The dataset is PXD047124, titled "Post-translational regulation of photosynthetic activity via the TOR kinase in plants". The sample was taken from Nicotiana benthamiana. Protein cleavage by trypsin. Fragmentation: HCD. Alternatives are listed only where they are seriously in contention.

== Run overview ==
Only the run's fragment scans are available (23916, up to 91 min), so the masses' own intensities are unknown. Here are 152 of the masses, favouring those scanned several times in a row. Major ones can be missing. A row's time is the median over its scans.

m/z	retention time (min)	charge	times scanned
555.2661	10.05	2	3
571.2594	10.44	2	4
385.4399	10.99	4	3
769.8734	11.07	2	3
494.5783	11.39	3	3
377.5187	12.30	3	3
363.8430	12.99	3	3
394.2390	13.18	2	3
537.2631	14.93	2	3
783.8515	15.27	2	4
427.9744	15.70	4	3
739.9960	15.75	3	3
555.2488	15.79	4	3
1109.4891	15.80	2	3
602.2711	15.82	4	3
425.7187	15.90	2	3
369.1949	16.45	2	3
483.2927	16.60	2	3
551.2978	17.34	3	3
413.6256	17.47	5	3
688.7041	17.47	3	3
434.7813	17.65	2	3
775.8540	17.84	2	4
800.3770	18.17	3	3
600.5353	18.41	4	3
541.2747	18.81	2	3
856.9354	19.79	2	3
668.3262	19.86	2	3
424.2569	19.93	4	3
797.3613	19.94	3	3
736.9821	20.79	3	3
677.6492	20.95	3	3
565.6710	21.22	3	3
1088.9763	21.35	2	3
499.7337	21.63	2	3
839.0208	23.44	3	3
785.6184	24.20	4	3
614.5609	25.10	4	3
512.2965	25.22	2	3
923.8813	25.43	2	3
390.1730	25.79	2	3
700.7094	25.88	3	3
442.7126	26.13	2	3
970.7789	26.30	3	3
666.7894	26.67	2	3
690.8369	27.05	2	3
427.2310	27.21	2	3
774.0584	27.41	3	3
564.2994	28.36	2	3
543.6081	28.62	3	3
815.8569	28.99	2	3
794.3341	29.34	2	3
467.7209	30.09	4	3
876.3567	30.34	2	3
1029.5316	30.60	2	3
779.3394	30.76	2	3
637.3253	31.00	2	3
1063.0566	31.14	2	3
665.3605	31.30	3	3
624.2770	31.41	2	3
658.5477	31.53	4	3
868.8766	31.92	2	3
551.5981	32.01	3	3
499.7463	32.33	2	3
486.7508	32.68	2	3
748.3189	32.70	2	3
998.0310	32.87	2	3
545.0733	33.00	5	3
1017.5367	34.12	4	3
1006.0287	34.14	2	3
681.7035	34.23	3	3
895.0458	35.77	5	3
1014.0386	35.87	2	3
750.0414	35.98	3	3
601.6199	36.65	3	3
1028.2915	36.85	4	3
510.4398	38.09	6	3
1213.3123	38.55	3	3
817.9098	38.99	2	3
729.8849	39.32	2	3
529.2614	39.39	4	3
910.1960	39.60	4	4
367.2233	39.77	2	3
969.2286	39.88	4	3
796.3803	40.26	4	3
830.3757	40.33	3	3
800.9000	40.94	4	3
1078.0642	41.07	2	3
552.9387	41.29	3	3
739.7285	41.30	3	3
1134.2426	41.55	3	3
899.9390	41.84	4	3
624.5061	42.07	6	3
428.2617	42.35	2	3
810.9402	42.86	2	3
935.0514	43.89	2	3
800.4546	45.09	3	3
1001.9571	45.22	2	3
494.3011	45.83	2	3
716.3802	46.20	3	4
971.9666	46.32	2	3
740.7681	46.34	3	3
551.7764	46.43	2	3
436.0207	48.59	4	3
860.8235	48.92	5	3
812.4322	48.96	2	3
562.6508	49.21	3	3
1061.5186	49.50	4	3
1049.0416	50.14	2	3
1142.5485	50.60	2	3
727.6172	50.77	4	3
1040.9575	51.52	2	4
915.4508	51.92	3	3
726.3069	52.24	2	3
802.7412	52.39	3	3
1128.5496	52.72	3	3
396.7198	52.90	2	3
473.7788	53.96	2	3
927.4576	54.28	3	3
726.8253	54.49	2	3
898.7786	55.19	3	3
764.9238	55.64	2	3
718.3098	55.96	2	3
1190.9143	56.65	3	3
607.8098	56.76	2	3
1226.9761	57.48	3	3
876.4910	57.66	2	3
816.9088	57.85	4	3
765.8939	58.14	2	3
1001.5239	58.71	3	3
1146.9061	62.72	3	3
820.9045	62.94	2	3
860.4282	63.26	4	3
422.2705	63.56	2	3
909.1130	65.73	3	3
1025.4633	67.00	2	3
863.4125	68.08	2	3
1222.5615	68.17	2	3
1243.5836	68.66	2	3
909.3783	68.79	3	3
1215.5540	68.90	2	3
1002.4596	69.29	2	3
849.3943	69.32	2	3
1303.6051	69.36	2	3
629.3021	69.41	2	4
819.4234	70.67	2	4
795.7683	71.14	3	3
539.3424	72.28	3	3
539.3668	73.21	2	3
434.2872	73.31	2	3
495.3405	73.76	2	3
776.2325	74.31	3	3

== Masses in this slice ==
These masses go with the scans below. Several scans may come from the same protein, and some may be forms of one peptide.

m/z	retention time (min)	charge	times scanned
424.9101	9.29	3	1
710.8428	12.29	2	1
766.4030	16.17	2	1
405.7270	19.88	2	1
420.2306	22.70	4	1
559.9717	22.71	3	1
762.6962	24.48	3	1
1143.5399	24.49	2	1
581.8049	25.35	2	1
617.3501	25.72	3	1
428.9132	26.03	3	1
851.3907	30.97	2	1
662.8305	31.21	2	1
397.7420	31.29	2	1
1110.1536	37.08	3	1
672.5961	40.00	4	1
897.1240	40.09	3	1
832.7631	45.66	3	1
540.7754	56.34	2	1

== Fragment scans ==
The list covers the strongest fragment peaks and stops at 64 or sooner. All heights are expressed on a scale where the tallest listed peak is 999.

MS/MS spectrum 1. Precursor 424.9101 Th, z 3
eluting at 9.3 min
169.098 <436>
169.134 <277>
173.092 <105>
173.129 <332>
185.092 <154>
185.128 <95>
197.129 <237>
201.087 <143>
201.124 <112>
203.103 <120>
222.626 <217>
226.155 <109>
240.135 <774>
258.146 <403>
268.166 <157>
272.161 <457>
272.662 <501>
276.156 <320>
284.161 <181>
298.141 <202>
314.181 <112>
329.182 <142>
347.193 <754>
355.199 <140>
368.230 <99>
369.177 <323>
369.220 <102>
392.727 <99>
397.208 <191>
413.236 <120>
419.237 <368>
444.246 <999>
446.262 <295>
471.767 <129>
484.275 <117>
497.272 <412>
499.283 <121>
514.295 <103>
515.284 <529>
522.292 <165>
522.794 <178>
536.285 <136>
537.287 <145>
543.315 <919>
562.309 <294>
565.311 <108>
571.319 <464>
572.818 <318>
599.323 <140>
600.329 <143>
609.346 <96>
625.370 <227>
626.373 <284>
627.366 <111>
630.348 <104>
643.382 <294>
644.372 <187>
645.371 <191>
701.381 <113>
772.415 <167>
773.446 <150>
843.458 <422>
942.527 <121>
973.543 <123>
Peak assignments:
276.156 → y2 +EK
347.193 → y3 +A
444.246 → y4 +P
222.626 → y4(2+)
515.284 → y5 +A
258.146 → y5(2+)
643.382 → y6 +K
772.415 → y7 +E
843.458 → y8 +A
942.527 → y9 +V
471.767 → y9(2+)
522.292 → y10(2+) +T
572.818 → y11(2+) +T
630.348 → b6
499.283 → b10(2+)
329.182 → y3-H2O
497.272 → y5-H2O
625.370 → y6-H2O
413.236 → b4-NH3
484.275 → b5-NH3
419.237 → precursor-NH3(3+)
169.098 → int AP
173.092 → int AE-CO
173.129 → int TV-CO
185.092 → int TT-H2O
201.087 → int AE
201.124 → int TV
203.103 → int TT
240.135 → int APA
272.161 → int TVA
298.141 → int PAE
368.230 → int KAPA
369.177 → int APAE
522.794 → y10(2+) iso1
Possible peptides:
* KTTVAEKAPAEK (prob. 0.99)

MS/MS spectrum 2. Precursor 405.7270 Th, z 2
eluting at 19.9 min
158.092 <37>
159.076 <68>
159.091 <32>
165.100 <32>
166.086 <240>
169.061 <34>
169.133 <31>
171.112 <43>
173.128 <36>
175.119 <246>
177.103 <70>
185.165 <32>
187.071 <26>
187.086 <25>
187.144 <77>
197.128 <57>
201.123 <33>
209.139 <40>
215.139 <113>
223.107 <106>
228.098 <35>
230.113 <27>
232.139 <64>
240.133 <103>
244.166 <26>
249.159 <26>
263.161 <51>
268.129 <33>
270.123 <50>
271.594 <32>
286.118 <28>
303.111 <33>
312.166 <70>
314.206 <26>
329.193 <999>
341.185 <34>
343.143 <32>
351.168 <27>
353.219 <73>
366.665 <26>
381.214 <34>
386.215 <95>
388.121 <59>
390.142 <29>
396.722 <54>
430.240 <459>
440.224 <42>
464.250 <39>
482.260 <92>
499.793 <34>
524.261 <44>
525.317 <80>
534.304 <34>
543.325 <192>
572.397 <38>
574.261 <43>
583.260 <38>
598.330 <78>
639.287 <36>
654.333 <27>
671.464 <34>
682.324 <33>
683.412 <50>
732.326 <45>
Peak assignments:
175.119 → y1 +R
232.139 → y2 +G
329.193 → y3 +P
430.240 → y4 +T
543.325 → y5 +L
169.061 → b2 +[-17.0265]-QG
268.129 → b3 +V
381.214 → b4 +L
482.260 → b5 +T
158.092 → y1-NH3
312.166 → y3-NH3
525.317 → y5-H2O
263.161 → y5-H2O(2+)
464.250 → b5-H2O
240.133 → a3
353.219 → a4
396.722 → precursor-H2O(2+)
187.144 → int LT-CO
197.128 → int LT-H2O
215.139 → int LT
314.206 → int VLT
Possible peptides:
* [-17.0265]-QGVLTPGR (prob. 0.99)

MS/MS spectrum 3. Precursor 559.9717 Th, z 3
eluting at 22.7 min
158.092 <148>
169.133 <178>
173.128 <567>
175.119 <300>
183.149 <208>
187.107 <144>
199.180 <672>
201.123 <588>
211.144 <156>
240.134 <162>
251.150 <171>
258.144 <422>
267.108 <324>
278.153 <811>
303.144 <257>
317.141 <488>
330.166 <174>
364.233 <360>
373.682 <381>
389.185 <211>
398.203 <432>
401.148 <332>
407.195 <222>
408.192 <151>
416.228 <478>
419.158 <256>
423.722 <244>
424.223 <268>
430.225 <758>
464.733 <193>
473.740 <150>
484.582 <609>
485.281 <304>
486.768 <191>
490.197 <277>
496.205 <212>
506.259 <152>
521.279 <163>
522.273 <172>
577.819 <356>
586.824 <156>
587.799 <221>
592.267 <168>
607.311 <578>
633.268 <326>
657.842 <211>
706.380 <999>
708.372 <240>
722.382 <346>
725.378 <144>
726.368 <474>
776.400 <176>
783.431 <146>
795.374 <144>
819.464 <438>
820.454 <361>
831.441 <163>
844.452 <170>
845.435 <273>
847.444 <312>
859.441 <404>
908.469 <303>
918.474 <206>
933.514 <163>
Peak assignments:
278.153 → y2 +MK
407.195 → y3 +E
506.259 → y4 +V
607.311 → y5 +T
706.380 → y6 +V
819.464 → y7 +I
657.842 → y12(2+)
726.368 → y13(2+) +H
484.582 → y13(3+)
522.273 → y14(3+) +L
364.233 → b3 +LLH
722.382 → b7
859.441 → b8 +H
430.225 → b8(2+)
486.768 → b9(2+) +I
586.824 → b11(2+) +VT
389.185 → y3-H2O
577.819 → b11-H2O(2+)
199.180 → a2
831.441 → a8
330.166 → int TVE
Possible peptides:
* LLHEATGHIVTVEMK (prob. 0.99)

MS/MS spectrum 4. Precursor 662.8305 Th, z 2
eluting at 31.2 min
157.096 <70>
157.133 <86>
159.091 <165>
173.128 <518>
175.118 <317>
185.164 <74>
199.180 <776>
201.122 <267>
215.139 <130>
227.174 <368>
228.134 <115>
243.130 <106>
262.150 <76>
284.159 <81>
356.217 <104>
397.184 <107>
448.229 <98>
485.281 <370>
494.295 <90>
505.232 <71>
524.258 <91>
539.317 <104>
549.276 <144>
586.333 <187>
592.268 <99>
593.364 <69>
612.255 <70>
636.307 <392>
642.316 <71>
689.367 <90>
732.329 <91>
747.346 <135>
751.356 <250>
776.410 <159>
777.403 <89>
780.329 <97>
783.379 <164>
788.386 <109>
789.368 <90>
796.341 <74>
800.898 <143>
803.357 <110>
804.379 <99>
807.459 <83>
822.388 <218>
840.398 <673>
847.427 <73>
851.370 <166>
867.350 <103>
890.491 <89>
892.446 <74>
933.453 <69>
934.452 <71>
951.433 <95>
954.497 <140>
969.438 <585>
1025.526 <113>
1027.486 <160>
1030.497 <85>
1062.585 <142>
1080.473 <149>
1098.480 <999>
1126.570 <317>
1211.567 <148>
Peak assignments:
175.118 → y1 +R
262.150 → y2 +S
448.229 → y3 +W
549.276 → y4 +T
636.307 → y5 +S
783.379 → y6 +F
840.398 → y7 +G
969.438 → y8 +E
1098.480 → y9 +E
1211.567 → y10 +L
227.174 → b2 +LL
356.217 → b3 +E
822.388 → y7-H2O
951.433 → y8-H2O
1080.473 → y9-H2O
199.180 → a2
159.091 → W immonium
Possible peptides:
* LLEEGFSTWSR (prob. 0.99)

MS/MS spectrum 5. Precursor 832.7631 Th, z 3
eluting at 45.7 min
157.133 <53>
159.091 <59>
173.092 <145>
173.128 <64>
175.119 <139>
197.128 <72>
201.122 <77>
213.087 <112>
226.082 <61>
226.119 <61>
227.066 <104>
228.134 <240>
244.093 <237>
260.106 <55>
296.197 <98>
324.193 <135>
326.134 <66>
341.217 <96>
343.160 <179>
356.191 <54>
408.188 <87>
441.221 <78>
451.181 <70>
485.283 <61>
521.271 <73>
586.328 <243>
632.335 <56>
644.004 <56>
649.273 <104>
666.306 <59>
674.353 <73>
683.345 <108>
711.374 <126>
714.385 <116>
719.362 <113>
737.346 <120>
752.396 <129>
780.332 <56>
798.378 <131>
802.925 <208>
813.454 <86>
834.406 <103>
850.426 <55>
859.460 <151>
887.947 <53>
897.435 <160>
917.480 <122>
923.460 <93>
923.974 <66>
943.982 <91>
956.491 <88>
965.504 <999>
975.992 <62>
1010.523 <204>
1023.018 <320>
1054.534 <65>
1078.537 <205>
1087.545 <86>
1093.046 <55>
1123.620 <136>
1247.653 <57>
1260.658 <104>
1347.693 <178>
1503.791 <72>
Peak assignments:
175.119 → y1 +R
441.221 → y3 +HE
683.345 → y5 +EI
798.378 → y6 +D
897.435 → y7 +V
1010.523 → y8 +L
1123.620 → y9 +L
1260.658 → y10 +H
1347.693 → y11 +S
674.353 → y11(2+)
1503.791 → y13 +GV
752.396 → y13(2+)
802.925 → y14(2+) +T
859.460 → y15(2+) +L
965.504 → y17(2+) +PD
1023.018 → y18(2+) +D
324.193 → b3 +[-17.0265]-QLV
956.491 → y17-H2O(2+)
1078.537 → y19-NH3(2+)
197.128 → a2
296.197 → a3
213.087 → int DP
228.134 → int VQ
244.093 → int QD
341.217 → int LVQ
343.160 → int VQD
Possible peptides:
* [-17.0265]-QLVQDPDLTGVSHLLVDEIHER (prob. 0.99)

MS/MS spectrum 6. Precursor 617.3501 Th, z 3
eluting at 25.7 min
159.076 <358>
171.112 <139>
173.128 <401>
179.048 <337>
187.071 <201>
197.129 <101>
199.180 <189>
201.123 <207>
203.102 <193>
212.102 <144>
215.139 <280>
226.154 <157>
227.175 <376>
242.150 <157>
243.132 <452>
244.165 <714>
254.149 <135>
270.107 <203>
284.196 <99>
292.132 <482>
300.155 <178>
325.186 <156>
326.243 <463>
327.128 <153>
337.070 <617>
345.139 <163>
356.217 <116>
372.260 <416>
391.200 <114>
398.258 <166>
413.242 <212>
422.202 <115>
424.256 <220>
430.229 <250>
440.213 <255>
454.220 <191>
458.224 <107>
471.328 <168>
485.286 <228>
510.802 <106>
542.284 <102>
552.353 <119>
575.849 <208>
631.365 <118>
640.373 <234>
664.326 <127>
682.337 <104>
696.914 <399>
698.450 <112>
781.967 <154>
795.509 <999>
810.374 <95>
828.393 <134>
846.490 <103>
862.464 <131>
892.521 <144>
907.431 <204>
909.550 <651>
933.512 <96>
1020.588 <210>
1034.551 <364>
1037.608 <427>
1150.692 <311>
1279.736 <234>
Peak assignments:
244.165 → y2 +PK
372.260 → y3 +K
471.328 → y4 +V
698.450 → y6 +NL
795.509 → y7 +P
398.258 → y7(2+)
909.550 → y8 +N
1037.608 → y9 +Q
1150.692 → y10 +I
575.849 → y10(2+)
1279.736 → y11 +E
640.373 → y11(2+)
696.914 → y12(2+) +I
781.967 → y14(2+) +GI
846.490 → y15(2+) +E
159.076 → b2 +GT
345.139 → b4 +EG
458.224 → b5 +I
226.154 → y2-H2O
284.196 → y5-NH3(2+)
892.521 → y8-NH3
1020.588 → y9-NH3
631.365 → y11-H2O(2+)
270.107 → b3-H2O
327.128 → b4-H2O
440.213 → b5-H2O
682.337 → b7-H2O
430.229 → a5
171.112 → int GI
187.071 → int EG
199.180 → int II-CO
212.102 → int NP
215.139 → int IE-CO
227.175 → int II
242.150 → int IQ
243.132 → int IE
300.155 → int EGI
325.186 → int PNL
356.217 → int IIE
413.242 → int EGII
424.256 → int PNLV
552.353 → int PNLVK
Possible peptides:
* GTEGIIEIQNPNLVKPK (prob. 0.99)

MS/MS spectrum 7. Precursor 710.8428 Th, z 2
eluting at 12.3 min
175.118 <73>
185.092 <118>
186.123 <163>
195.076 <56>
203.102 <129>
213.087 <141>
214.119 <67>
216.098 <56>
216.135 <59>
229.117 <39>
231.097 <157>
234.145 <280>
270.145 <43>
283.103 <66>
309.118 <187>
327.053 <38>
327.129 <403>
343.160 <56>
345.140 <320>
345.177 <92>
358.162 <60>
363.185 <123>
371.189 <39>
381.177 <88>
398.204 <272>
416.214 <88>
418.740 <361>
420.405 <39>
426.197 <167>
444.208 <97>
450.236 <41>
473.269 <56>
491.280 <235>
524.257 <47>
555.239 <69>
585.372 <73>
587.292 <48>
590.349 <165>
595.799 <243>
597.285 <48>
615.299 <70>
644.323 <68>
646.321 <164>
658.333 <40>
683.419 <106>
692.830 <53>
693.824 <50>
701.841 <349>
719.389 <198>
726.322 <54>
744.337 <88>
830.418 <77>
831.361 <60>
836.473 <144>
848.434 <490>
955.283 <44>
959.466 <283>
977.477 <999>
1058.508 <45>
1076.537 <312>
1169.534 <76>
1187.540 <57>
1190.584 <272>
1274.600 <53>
Peak assignments:
234.145 → y2 +SK
363.185 → y3 +E
491.280 → y4 +K
590.349 → y5 +V
719.389 → y6 +E
848.434 → y7 +E
977.477 → y8 +E
1076.537 → y9 +V
1190.584 → y10 +N
595.799 → y10(2+)
646.321 → y11(2+) +T
231.097 → b2 +ET
345.140 → b3 +N
444.208 → b4 +V
1058.508 → b9
1187.540 → b10 +E
216.135 → y2-H2O
345.177 → y3-H2O
473.269 → y4-H2O
830.418 → y7-H2O
959.466 → y8-H2O
1274.600 → y11-NH3
213.087 → b2-H2O
327.129 → b3-H2O
426.197 → b4-H2O
555.239 → b5-H2O
1169.534 → b10-H2O
203.102 → a2
416.214 → a4
701.841 → precursor-H2O(2+)
186.123 → int NV-CO
214.119 → int NV
216.098 → int TN
229.117 → int VE
343.160 → int NVE
358.162 → int VEE
Possible peptides:
* ETNVEEEVKESK (prob. 0.99)

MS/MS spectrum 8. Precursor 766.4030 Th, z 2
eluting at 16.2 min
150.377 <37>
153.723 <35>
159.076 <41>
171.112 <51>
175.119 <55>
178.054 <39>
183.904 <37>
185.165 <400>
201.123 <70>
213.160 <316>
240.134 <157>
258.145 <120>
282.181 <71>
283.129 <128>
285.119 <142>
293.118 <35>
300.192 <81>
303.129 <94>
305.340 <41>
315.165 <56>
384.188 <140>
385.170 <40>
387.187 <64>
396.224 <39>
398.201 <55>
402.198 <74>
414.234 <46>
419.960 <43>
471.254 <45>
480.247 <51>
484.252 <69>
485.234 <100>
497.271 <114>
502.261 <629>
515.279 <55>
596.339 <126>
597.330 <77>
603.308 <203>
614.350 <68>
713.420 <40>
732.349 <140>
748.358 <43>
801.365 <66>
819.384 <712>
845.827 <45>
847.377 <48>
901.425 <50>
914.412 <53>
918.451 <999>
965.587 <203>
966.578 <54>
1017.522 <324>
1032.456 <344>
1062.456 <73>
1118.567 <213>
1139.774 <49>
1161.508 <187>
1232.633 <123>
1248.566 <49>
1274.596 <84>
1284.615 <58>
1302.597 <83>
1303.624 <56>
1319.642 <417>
Peak assignments:
502.261 → y5
603.308 → y6 +T
732.349 → y7 +E
819.384 → y8 +S
918.451 → y9 +V
1017.522 → y10 +V
1118.567 → y11 +T
1319.642 → y13 +SN
213.160 → b2 +VL
300.192 → b3 +S
414.234 → b4 +N
515.279 → b5 +T
614.350 → b6 +V
713.420 → b7 +V
484.252 → y5-H2O
485.234 → y5-NH3
901.425 → y9-NH3
282.181 → b3-H2O
396.224 → b4-H2O
497.271 → b5-H2O
596.339 → b6-H2O
185.165 → a2
201.123 → int LS
285.119 → int SNT-H2O
303.129 → int SNT
315.165 → int LSN
402.198 → int SNTV
Possible peptides:
* VLSNTVVSETPSGNK (prob. 0.99)

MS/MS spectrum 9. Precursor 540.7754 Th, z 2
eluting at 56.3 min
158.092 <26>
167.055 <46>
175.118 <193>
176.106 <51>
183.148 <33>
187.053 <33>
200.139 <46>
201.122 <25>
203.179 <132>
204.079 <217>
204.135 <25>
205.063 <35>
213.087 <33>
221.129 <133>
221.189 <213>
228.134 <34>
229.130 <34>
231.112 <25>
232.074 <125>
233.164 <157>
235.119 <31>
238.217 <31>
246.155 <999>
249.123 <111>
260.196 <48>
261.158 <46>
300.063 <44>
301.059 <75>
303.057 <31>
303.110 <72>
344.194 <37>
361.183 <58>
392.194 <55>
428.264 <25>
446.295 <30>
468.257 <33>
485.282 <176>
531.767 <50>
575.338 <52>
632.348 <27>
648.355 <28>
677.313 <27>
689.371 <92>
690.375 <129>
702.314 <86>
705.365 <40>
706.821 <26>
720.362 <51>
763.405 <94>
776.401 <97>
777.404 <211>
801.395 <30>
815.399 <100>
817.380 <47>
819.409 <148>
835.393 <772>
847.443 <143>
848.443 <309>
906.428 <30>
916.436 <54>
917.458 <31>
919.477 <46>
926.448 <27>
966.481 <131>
Peak assignments: none made
Possible peptides: unidentified

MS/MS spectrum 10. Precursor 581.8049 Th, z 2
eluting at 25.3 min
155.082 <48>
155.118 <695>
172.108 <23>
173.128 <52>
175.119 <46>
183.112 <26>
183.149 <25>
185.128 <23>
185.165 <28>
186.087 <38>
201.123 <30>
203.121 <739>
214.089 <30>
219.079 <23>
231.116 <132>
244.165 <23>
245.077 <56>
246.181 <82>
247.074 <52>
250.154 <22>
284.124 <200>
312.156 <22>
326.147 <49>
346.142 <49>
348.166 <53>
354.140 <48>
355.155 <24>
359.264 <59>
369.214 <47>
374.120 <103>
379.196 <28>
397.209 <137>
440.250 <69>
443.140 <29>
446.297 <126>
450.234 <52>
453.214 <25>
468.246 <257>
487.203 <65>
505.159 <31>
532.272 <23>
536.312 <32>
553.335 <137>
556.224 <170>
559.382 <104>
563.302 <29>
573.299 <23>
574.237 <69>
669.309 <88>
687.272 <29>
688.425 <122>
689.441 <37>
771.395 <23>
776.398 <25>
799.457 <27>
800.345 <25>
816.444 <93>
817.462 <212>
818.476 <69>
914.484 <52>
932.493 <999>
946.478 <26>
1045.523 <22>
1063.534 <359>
Peak assignments:
246.181 → y2 +VK
359.264 → y3 +I
446.297 → y4 +S
559.382 → y5 +L
688.425 → y6 +E
817.462 → y7 +E
932.493 → y8 +D
1063.534 → y9 +M
532.272 → y9(2+)
231.116 → b2 +VM
346.142 → b3 +D
799.457 → y7-H2O
914.484 → y8-H2O
1045.523 → y9-H2O
203.121 → a2
573.299 → precursor-NH3(2+)
173.128 → int LS-CO
183.112 → int LS-H2O
201.123 → int LS
219.079 → int MD-CO
245.077 → int DE
247.074 → int MD
374.120 → int DEE
487.203 → int DEEL
505.159 → int MDEE
Possible peptides:
* VMDEELSIVK (prob. 0.75)
* none of these (prob. 0.25)

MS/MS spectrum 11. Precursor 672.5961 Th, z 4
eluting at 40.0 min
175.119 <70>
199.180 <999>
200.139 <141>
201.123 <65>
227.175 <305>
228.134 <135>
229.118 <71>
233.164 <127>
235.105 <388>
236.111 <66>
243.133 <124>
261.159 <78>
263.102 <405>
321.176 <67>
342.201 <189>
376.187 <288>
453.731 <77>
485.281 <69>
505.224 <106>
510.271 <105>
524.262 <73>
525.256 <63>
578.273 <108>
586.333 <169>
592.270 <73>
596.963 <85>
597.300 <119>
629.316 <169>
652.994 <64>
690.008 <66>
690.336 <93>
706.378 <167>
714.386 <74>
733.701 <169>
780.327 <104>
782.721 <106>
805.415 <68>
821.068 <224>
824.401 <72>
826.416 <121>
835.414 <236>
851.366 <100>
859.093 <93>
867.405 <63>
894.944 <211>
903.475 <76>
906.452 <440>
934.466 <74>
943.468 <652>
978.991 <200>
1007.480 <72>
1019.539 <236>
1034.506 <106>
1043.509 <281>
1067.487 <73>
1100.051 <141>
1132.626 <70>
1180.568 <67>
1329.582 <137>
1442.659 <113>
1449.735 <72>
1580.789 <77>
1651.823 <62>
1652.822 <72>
Peak assignments:
321.176 → y3 +SSK
578.273 → y5 +EQ
706.378 → y6 +K
835.414 → y7 +E
906.452 → y8 +A
453.731 → y8(2+)
1019.539 → y9 +L
510.271 → y9(2+)
1132.626 → y10 +L
1449.735 → y13 +TSE
1580.789 → y14 +M
1651.823 → y15 +A
826.416 → y15(2+)
894.944 → y16(2+) +H
596.963 → y16(3+)
943.468 → y17(2+) +P
629.316 → y17(3+)
978.991 → y18(2+) +A
652.994 → y18(3+)
1043.509 → y19(2+) +E
1100.051 → y20(2+) +L
733.701 → y20(3+)
782.721 → y21(3+) +F
821.068 → y22(3+) +D
227.175 → b2 +LL
342.201 → b3 +D
934.466 → y17-H2O(2+)
1034.506 → y19-H2O(2+)
199.180 → a2
201.123 → int LD-CO
229.118 → int LD
233.164 → int FL-CO
243.133 → int LE
261.159 → int FL
263.102 → int DF
376.187 → int LDF
597.300 → y16(3+) iso1
1652.822 → y15 iso1
Possible peptides:
* LLDFLEAPHAMTSELLAEKEQSSK (prob. 0.99)

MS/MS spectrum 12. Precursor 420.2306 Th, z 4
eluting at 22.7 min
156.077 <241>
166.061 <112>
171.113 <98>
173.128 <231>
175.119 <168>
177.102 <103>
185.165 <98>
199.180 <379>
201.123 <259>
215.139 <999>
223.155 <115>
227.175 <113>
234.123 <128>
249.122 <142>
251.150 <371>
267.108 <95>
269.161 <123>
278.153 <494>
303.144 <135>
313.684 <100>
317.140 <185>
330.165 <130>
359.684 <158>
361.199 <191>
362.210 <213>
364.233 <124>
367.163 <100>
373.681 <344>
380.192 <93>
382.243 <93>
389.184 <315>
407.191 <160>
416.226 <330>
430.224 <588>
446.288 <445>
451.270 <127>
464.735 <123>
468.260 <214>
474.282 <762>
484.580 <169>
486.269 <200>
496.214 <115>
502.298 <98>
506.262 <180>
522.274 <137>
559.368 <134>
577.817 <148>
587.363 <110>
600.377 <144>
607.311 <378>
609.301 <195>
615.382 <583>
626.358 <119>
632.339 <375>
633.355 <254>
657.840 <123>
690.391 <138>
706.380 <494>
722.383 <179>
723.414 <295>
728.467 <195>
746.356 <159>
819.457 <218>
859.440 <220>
Same neutral mass as scan 3, in a different charge state and at about the same time. Shared peaks include scan 3's y3, y4, y5, y6, y7, y12(2+), y13(3+) and y14(3+).
Peak assignments:
278.153 → y2 +MK
407.191 → y3 +E
506.262 → y4 +V
607.311 → y5 +T
706.380 → y6 +V
819.457 → y7 +I
657.840 → y12(2+)
484.580 → y13(3+) +H
522.274 → y14(3+) +L
227.175 → b2 +LL
364.233 → b3 +H
722.383 → b7
859.440 → b8 +H
430.224 → b8(2+)
389.184 → y3-H2O
577.817 → b11-H2O(2+)
199.180 → a2
330.165 → int TVE
380.192 → int LHE
Possible peptides:
* LLHEATGHIVTVEMK (prob. 0.99)
Likely interfering peptide: RFGLLPTQKPPQKY, charge 4, m/z 418.99; its peaks: b3 361.199, b4 474.282, b5 587.363, y5 632.339

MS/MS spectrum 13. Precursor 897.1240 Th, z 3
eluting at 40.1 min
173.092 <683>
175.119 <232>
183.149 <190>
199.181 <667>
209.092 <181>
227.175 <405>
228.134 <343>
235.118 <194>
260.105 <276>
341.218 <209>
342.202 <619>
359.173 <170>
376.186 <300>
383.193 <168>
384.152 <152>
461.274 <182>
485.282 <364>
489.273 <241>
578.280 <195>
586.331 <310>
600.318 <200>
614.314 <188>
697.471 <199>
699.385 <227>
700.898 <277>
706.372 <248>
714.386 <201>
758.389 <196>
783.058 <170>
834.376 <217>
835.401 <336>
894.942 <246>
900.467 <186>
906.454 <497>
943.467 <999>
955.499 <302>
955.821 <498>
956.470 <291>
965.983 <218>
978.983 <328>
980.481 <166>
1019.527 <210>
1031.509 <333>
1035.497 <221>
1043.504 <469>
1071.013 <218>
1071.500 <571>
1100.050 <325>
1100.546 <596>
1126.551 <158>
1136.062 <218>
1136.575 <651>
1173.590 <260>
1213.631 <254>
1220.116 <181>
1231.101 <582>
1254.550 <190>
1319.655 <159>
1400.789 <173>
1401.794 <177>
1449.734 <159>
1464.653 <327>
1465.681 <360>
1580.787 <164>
Peak assignments:
578.280 → y5
706.372 → y6 +K
835.401 → y7 +E
906.454 → y8 +A
1019.527 → y9 +L
1449.734 → y13
1580.787 → y14 +M
894.942 → y16(2+) +HA
943.467 → y17(2+) +P
978.983 → y18(2+) +A
1043.504 → y19(2+) +E
1100.050 → y20(2+) +L
1173.590 → y21(2+) +F
1231.101 → y22(2+) +D
227.175 → b2 +LL
342.202 → b3 +D
489.273 → b4 +F
199.181 → a2
461.274 → a4
376.186 → int LDF
1100.546 → y20(2+) iso1
Possible peptides:
* LLDFLEAPHAMTSELLAEKEQSSK via the M+2 peak (prob. 0.99)

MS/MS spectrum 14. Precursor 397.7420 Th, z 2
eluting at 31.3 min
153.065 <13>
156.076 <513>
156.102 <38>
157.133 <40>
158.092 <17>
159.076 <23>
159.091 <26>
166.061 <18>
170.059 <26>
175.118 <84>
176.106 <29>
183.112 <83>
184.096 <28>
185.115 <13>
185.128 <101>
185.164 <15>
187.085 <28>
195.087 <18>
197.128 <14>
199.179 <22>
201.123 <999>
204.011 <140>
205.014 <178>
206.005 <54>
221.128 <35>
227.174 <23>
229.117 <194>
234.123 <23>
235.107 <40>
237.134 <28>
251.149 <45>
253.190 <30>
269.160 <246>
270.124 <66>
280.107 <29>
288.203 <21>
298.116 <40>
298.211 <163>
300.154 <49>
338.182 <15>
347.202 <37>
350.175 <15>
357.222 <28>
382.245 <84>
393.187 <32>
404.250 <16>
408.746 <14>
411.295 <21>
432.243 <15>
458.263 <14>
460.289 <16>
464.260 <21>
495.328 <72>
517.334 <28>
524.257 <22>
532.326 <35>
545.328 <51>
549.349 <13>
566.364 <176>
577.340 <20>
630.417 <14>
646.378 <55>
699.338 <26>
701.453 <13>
Peak assignments:
156.076 → y1 +H
269.160 → y2 +I
382.245 → y3 +I
495.328 → y4 +L
566.364 → y5 +A
229.117 → b2 +DL
300.154 → b3 +A
251.149 → y2-H2O
201.123 → a2
157.133 → int LA-CO
185.128 → int LA
199.179 → int LI-CO
227.174 → int LI
298.211 → int LAL
411.295 → int LALI
Possible peptides:
* DLALIIH (prob. 0.95)

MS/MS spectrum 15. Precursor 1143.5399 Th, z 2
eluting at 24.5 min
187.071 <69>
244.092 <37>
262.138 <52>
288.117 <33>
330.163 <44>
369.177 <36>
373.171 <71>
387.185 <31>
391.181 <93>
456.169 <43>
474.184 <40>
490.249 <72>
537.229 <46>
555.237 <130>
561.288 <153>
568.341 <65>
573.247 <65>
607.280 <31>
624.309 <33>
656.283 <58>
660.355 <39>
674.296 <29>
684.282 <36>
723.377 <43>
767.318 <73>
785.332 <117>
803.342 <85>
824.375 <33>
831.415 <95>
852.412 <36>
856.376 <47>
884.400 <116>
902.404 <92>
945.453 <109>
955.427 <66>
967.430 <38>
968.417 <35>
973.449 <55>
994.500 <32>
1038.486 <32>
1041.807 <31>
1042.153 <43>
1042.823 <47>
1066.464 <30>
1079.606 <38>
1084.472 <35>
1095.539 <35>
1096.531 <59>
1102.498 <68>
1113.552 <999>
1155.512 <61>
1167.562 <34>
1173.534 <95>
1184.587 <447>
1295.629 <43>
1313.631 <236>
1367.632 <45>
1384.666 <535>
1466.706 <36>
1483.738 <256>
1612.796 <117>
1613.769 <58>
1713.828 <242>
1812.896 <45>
Peak assignments:
262.138 → y2 +DK
391.181 → y3 +E
490.249 → y4 +V
561.288 → y5 +A
660.355 → y6 +V
831.415 → y8 +GN
945.453 → y9 +N
1113.552 → y11 +PA
1184.587 → y12 +A
1313.631 → y13 +E
1384.666 → y14 +A
1483.738 → y15 +V
1612.796 → y16 +E
1713.828 → y17 +T
1812.896 → y18 +V
187.071 → b1 +[+57.0215]-E
244.092 → b2 +G
474.184 → b4 +ET
573.247 → b5 +V
674.296 → b6 +T
803.342 → b7 +E
902.404 → b8 +V
973.449 → b9 +A
1102.498 → b10 +E
1173.534 → b11 +A
373.171 → y3-H2O
1095.539 → y11-H2O
1096.531 → y11-NH3
1167.562 → y12-NH3
1295.629 → y13-H2O
1367.632 → y14-NH3
1466.706 → y15-NH3
456.169 → b4-H2O
555.237 → b5-H2O
656.283 → b6-H2O
785.332 → b7-H2O
884.400 → b8-H2O
955.427 → b9-H2O
1084.472 → b10-H2O
1155.512 → b11-H2O
288.117 → int GET
330.163 → int ETV
369.177 → int AEAP
387.185 → int GETV
Possible peptides:
* [+57.0215]-EGETVTEVAEAPANGNVAVEDK (prob. 0.70)
* E[+57.0215]GETVTEVAEAPANGNVAVEDK (prob. 0.10)
* none of these (prob. 0.20)
These differ only in where the modification sits.

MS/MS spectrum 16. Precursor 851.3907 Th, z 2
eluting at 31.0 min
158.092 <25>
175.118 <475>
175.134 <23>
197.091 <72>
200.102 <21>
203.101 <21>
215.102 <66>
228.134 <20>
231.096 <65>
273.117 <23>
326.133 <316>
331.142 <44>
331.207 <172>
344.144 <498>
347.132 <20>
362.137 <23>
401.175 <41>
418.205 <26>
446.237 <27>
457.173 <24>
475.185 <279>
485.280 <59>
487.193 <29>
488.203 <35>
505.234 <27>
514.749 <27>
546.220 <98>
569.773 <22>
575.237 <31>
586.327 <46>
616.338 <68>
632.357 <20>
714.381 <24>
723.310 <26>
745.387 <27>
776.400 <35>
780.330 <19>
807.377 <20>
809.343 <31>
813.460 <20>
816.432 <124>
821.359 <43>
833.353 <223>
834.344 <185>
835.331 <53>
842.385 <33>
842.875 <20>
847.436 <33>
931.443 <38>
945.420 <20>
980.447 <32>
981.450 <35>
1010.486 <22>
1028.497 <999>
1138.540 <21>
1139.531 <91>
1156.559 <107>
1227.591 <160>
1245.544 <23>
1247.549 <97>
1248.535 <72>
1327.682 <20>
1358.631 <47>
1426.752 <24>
Peak assignments:
175.118 → y1 +R
331.207 → y3 +GV
446.237 → y4 +D
616.338 → y6 +GI
745.387 → y7 +E
931.443 → y9 +DA
1028.497 → y10 +P
514.749 → y10(2+)
1156.559 → y11 +Q
1227.591 → y12 +A
1358.631 → y13 +M
215.102 → b2 +[+42.0106]-AT
344.144 → b3 +E
475.185 → b4 +M
546.220 → b5 +A
158.092 → y1-NH3
1010.486 → y10-H2O
1138.540 → y11-H2O
1139.531 → y11-NH3
569.773 → y11-H2O(2+)
197.091 → b2-H2O
326.133 → b3-H2O
457.173 → b4-H2O
842.385 → precursor-H2O(2+)
842.875 → precursor-NH3(2+)
200.102 → int AQ
203.101 → int TE-CO
231.096 → int TE
331.142 → int MAQ
362.137 → int TEM
Possible peptides:
* [+42.0106]-ATEMAQPDAEGIDGVR (prob. 0.99)

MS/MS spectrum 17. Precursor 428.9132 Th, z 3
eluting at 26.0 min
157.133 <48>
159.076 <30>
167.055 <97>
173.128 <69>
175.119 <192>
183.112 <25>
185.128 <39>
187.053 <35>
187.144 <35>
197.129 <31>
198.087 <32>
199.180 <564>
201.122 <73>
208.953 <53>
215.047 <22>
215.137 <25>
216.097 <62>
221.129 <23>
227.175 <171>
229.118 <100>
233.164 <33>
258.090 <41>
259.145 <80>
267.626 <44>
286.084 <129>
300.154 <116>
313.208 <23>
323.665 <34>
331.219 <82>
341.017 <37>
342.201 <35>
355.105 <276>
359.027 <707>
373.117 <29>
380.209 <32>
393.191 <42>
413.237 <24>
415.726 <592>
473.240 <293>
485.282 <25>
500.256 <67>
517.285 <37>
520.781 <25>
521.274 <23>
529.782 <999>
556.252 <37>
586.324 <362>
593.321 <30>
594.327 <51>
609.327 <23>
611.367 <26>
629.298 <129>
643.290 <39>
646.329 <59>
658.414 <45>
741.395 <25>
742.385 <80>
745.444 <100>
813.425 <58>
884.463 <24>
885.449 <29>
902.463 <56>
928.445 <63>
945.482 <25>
Peak assignments:
175.119 → y1 +R
331.219 → y2 +R
517.285 → y4 +GE
259.145 → y4(2+)
646.329 → y5 +E
323.665 → y5(2+)
380.209 → y6(2+) +I
415.726 → y7(2+) +A
945.482 → y8 +D
473.240 → y8(2+)
529.782 → y9(2+) +L
586.324 → y10(2+) +L
227.175 → b2 +LL
313.208 → y2-H2O
500.256 → y4-NH3
629.298 → y5-NH3
741.395 → y6-H2O
742.385 → y6-NH3
813.425 → y7-NH3
928.445 → y8-NH3
520.781 → y9-H2O(2+)
521.274 → y9-NH3(2+)
199.180 → a2
157.133 → int AI-CO
185.128 → int AI
201.122 → int LD-CO
229.118 → int LD
300.154 → int LDA
342.201 → int LLD
413.237 → int LLDA
Possible peptides:
* LLLDAIEGERR (prob. 0.99)

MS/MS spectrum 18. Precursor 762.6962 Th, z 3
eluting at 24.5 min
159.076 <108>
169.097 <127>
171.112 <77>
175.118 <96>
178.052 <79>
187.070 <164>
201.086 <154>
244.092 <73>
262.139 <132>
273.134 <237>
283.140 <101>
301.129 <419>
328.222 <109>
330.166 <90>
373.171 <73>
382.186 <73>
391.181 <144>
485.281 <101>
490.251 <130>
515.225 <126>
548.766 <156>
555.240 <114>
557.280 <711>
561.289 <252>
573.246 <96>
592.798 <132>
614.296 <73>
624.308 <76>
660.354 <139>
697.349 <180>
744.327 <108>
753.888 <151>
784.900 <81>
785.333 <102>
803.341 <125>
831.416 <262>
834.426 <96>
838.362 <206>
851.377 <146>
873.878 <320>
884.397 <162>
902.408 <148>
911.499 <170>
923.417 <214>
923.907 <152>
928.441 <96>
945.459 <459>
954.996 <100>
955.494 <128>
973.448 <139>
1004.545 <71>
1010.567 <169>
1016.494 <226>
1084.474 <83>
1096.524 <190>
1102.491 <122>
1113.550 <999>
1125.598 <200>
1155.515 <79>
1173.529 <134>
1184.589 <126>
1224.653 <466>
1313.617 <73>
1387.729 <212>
Peak assignments:
262.139 → y2 +DK
391.181 → y3 +E
490.251 → y4 +V
561.289 → y5 +A
660.354 → y6 +V
831.416 → y8 +GN
945.459 → y9 +N
1016.494 → y10 +A
1113.550 → y11 +P
557.280 → y11(2+)
1184.589 → y12 +A
592.798 → y12(2+)
1313.617 → y13 +E
187.070 → b1 +[+57.0215]-E
244.092 → b2 +G
573.246 → b5 +ETV
803.341 → b7 +TE
902.408 → b8 +V
973.448 → b9 +A
1102.491 → b10 +E
1173.529 → b11 +A
373.171 → y3-H2O
928.441 → y9-NH3
1096.524 → y11-NH3
548.766 → y11-NH3(2+)
555.240 → b5-H2O
785.333 → b7-H2O
884.397 → b8-H2O
1084.474 → b10-H2O
1155.515 → b11-H2O
159.076 → a1
169.097 → int AP
171.112 → int VA
201.086 → int AE
283.140 → int PAN
330.166 → int ETV
Possible peptides:
* [+57.0215]-EGETVTEVAEAPANGNVAVEDK (prob. 0.60)
* E[+57.0215]GETVTEVAEAPANGNVAVEDK (prob. 0.20)
* EGE[+57.0215]TVTEVAEAPANGNVAVEDK (prob. 0.05)
* none of these (prob. 0.15)
These differ only in where the modification sits.

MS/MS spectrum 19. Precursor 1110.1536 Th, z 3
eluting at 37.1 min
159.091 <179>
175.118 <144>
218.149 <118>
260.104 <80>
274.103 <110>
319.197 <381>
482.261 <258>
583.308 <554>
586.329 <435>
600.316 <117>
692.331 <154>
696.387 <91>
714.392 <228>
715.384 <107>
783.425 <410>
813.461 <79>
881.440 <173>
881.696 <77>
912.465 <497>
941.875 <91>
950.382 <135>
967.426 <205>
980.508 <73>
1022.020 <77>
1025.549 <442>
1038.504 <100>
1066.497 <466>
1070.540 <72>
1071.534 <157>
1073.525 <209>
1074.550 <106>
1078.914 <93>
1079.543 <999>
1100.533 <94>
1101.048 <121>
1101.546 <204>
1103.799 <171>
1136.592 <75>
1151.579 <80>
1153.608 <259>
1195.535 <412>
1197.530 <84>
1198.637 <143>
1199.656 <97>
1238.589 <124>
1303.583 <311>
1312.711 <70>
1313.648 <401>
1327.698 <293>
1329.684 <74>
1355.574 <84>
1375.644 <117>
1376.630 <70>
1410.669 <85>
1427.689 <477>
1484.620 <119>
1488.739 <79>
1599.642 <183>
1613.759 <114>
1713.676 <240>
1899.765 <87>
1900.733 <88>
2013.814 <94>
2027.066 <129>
Peak assignments:
218.149 → y2 +AK
319.197 → y3 +T
482.261 → y4 +Y
583.308 → y5 +T
696.387 → y6 +I
783.425 → y7 +S
912.465 → y8 +E
1025.549 → y9 +L
1153.608 → y10 +Q
1313.648 → y11 +C[+57.0215]
1427.689 → y12 +N
1613.759 → y13 +W
274.103 → b3 +SGE
692.331 → b6 +VYR
967.426 → b9 +GSM
1066.497 → b10 +V
1195.535 → b11 +E
1355.574 → b12 +C[+57.0215]
1484.620 → b13 +E
1599.642 → b14 +D
1713.676 → b15 +N
1899.765 → b16 +W
950.382 → b16(2+)
2013.814 → b17 +N
1136.592 → y10-NH3
1410.669 → y12-NH3
941.875 → b16-NH3(2+)
1078.914 → b18-NH3(2+)
1038.504 → a10
1103.799 → precursor-NH3(3+)
159.091 → W immonium
Possible peptides:
* SGEVYRGSMVEC[+57.0215]EDNWNC[+57.0215]QLESITYTAK via the M+2 peak (prob. 0.99)

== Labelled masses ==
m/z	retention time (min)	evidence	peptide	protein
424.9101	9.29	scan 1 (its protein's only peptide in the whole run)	KTTVAEKAPAEK	Histone H2B (A0A1U7UW69) (rests on one peptide)
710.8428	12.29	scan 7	ETNVEEEVKESK	a variant or close relative of DNA ligase 1-like (A0A1U7W3E8)
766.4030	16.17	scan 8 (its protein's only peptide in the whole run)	VLSNTVVSETPSGNK	Protein IQ-DOMAIN 32 (A0A1U7Y9Y8) (rests on one peptide)
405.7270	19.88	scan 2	[-17.0265]-QGVLTPGR	40S ribosomal protein S6 (A0A1S3YRP9)
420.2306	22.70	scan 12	LLHEATGHIVTVEMK	Small nuclear ribonucleoprotein Sm D3 (A0A1U7VCC2)
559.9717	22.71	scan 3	LLHEATGHIVTVEMK	Small nuclear ribonucleoprotein Sm D3 (A0A1U7VCC2)
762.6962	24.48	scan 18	[+57.0215]-EGETVTEVAEAPANGNVAVEDK (site uncertain)	a variant or close relative of DNA ligase 1-like (A0A1U7W3E8)
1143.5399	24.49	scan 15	[+57.0215]-EGETVTEVAEAPANGNVAVEDK (site uncertain)	a variant or close relative of DNA ligase 1-like (A0A1U7W3E8)
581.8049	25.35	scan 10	VMDEELSIVK (uncertain)	-
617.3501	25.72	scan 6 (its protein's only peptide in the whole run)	GTEGIIEIQNPNLVKPK	28 kDa heat- and acid-stable phosphoprotein-like (A0A1U7XTN3) (rests on one peptide)
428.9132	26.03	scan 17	LLLDAIEGERR	Glucose-6-phosphate 1-dehydrogenase, chloroplastic (Q43793)
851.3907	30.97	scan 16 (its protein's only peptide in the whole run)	[+42.0106]-ATEMAQPDAEGIDGVR	Protein transport protein SEC23 (A0A1U7YII8) (rests on one peptide)
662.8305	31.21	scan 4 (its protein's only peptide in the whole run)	LLEEGFSTWSR	Chromatin-remodeling complex ATPase chain isoform X1 (A0A1U7YFE6) (rests on one peptide)
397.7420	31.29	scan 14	DLALIIH	Isocitrate dehydrogenase [NADP] (A0A1U7XFE0)
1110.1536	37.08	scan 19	SGEVYRGSMVEC[+57.0215]EDNWNC[+57.0215]QLESITYTAK via the M+2 peak	Small nuclear ribonucleoprotein Sm D3 (A0A1U7VCC2)
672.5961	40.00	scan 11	LLDFLEAPHAMTSELLAEKEQSSK	DNA ligase 1-like (A0A1U7W3E8)
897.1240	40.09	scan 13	LLDFLEAPHAMTSELLAEKEQSSK via the M+2 peak	DNA ligase 1-like (A0A1U7W3E8)
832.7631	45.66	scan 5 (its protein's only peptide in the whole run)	[-17.0265]-QLVQDPDLTGVSHLLVDEIHER	RNA helicase (A0A1U7WAQ9) (rests on one peptide)
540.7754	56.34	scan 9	not assigned	-

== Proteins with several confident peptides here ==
- Scans 3, 12 and 19: 2 peptides of Small nuclear ribonucleoprotein Sm D3 (LOC104215804, A0A1U7VCC2, Nicotiana sylvestris). These scans cover residues 11-53 of its 133 residues.
- Scans 7, 11, 13, 15 and 18: 3 peptides of DNA ligase 1-like (LOC104223389, A0A1U7W3E8, Nicotiana sylvestris) or of its close relatives.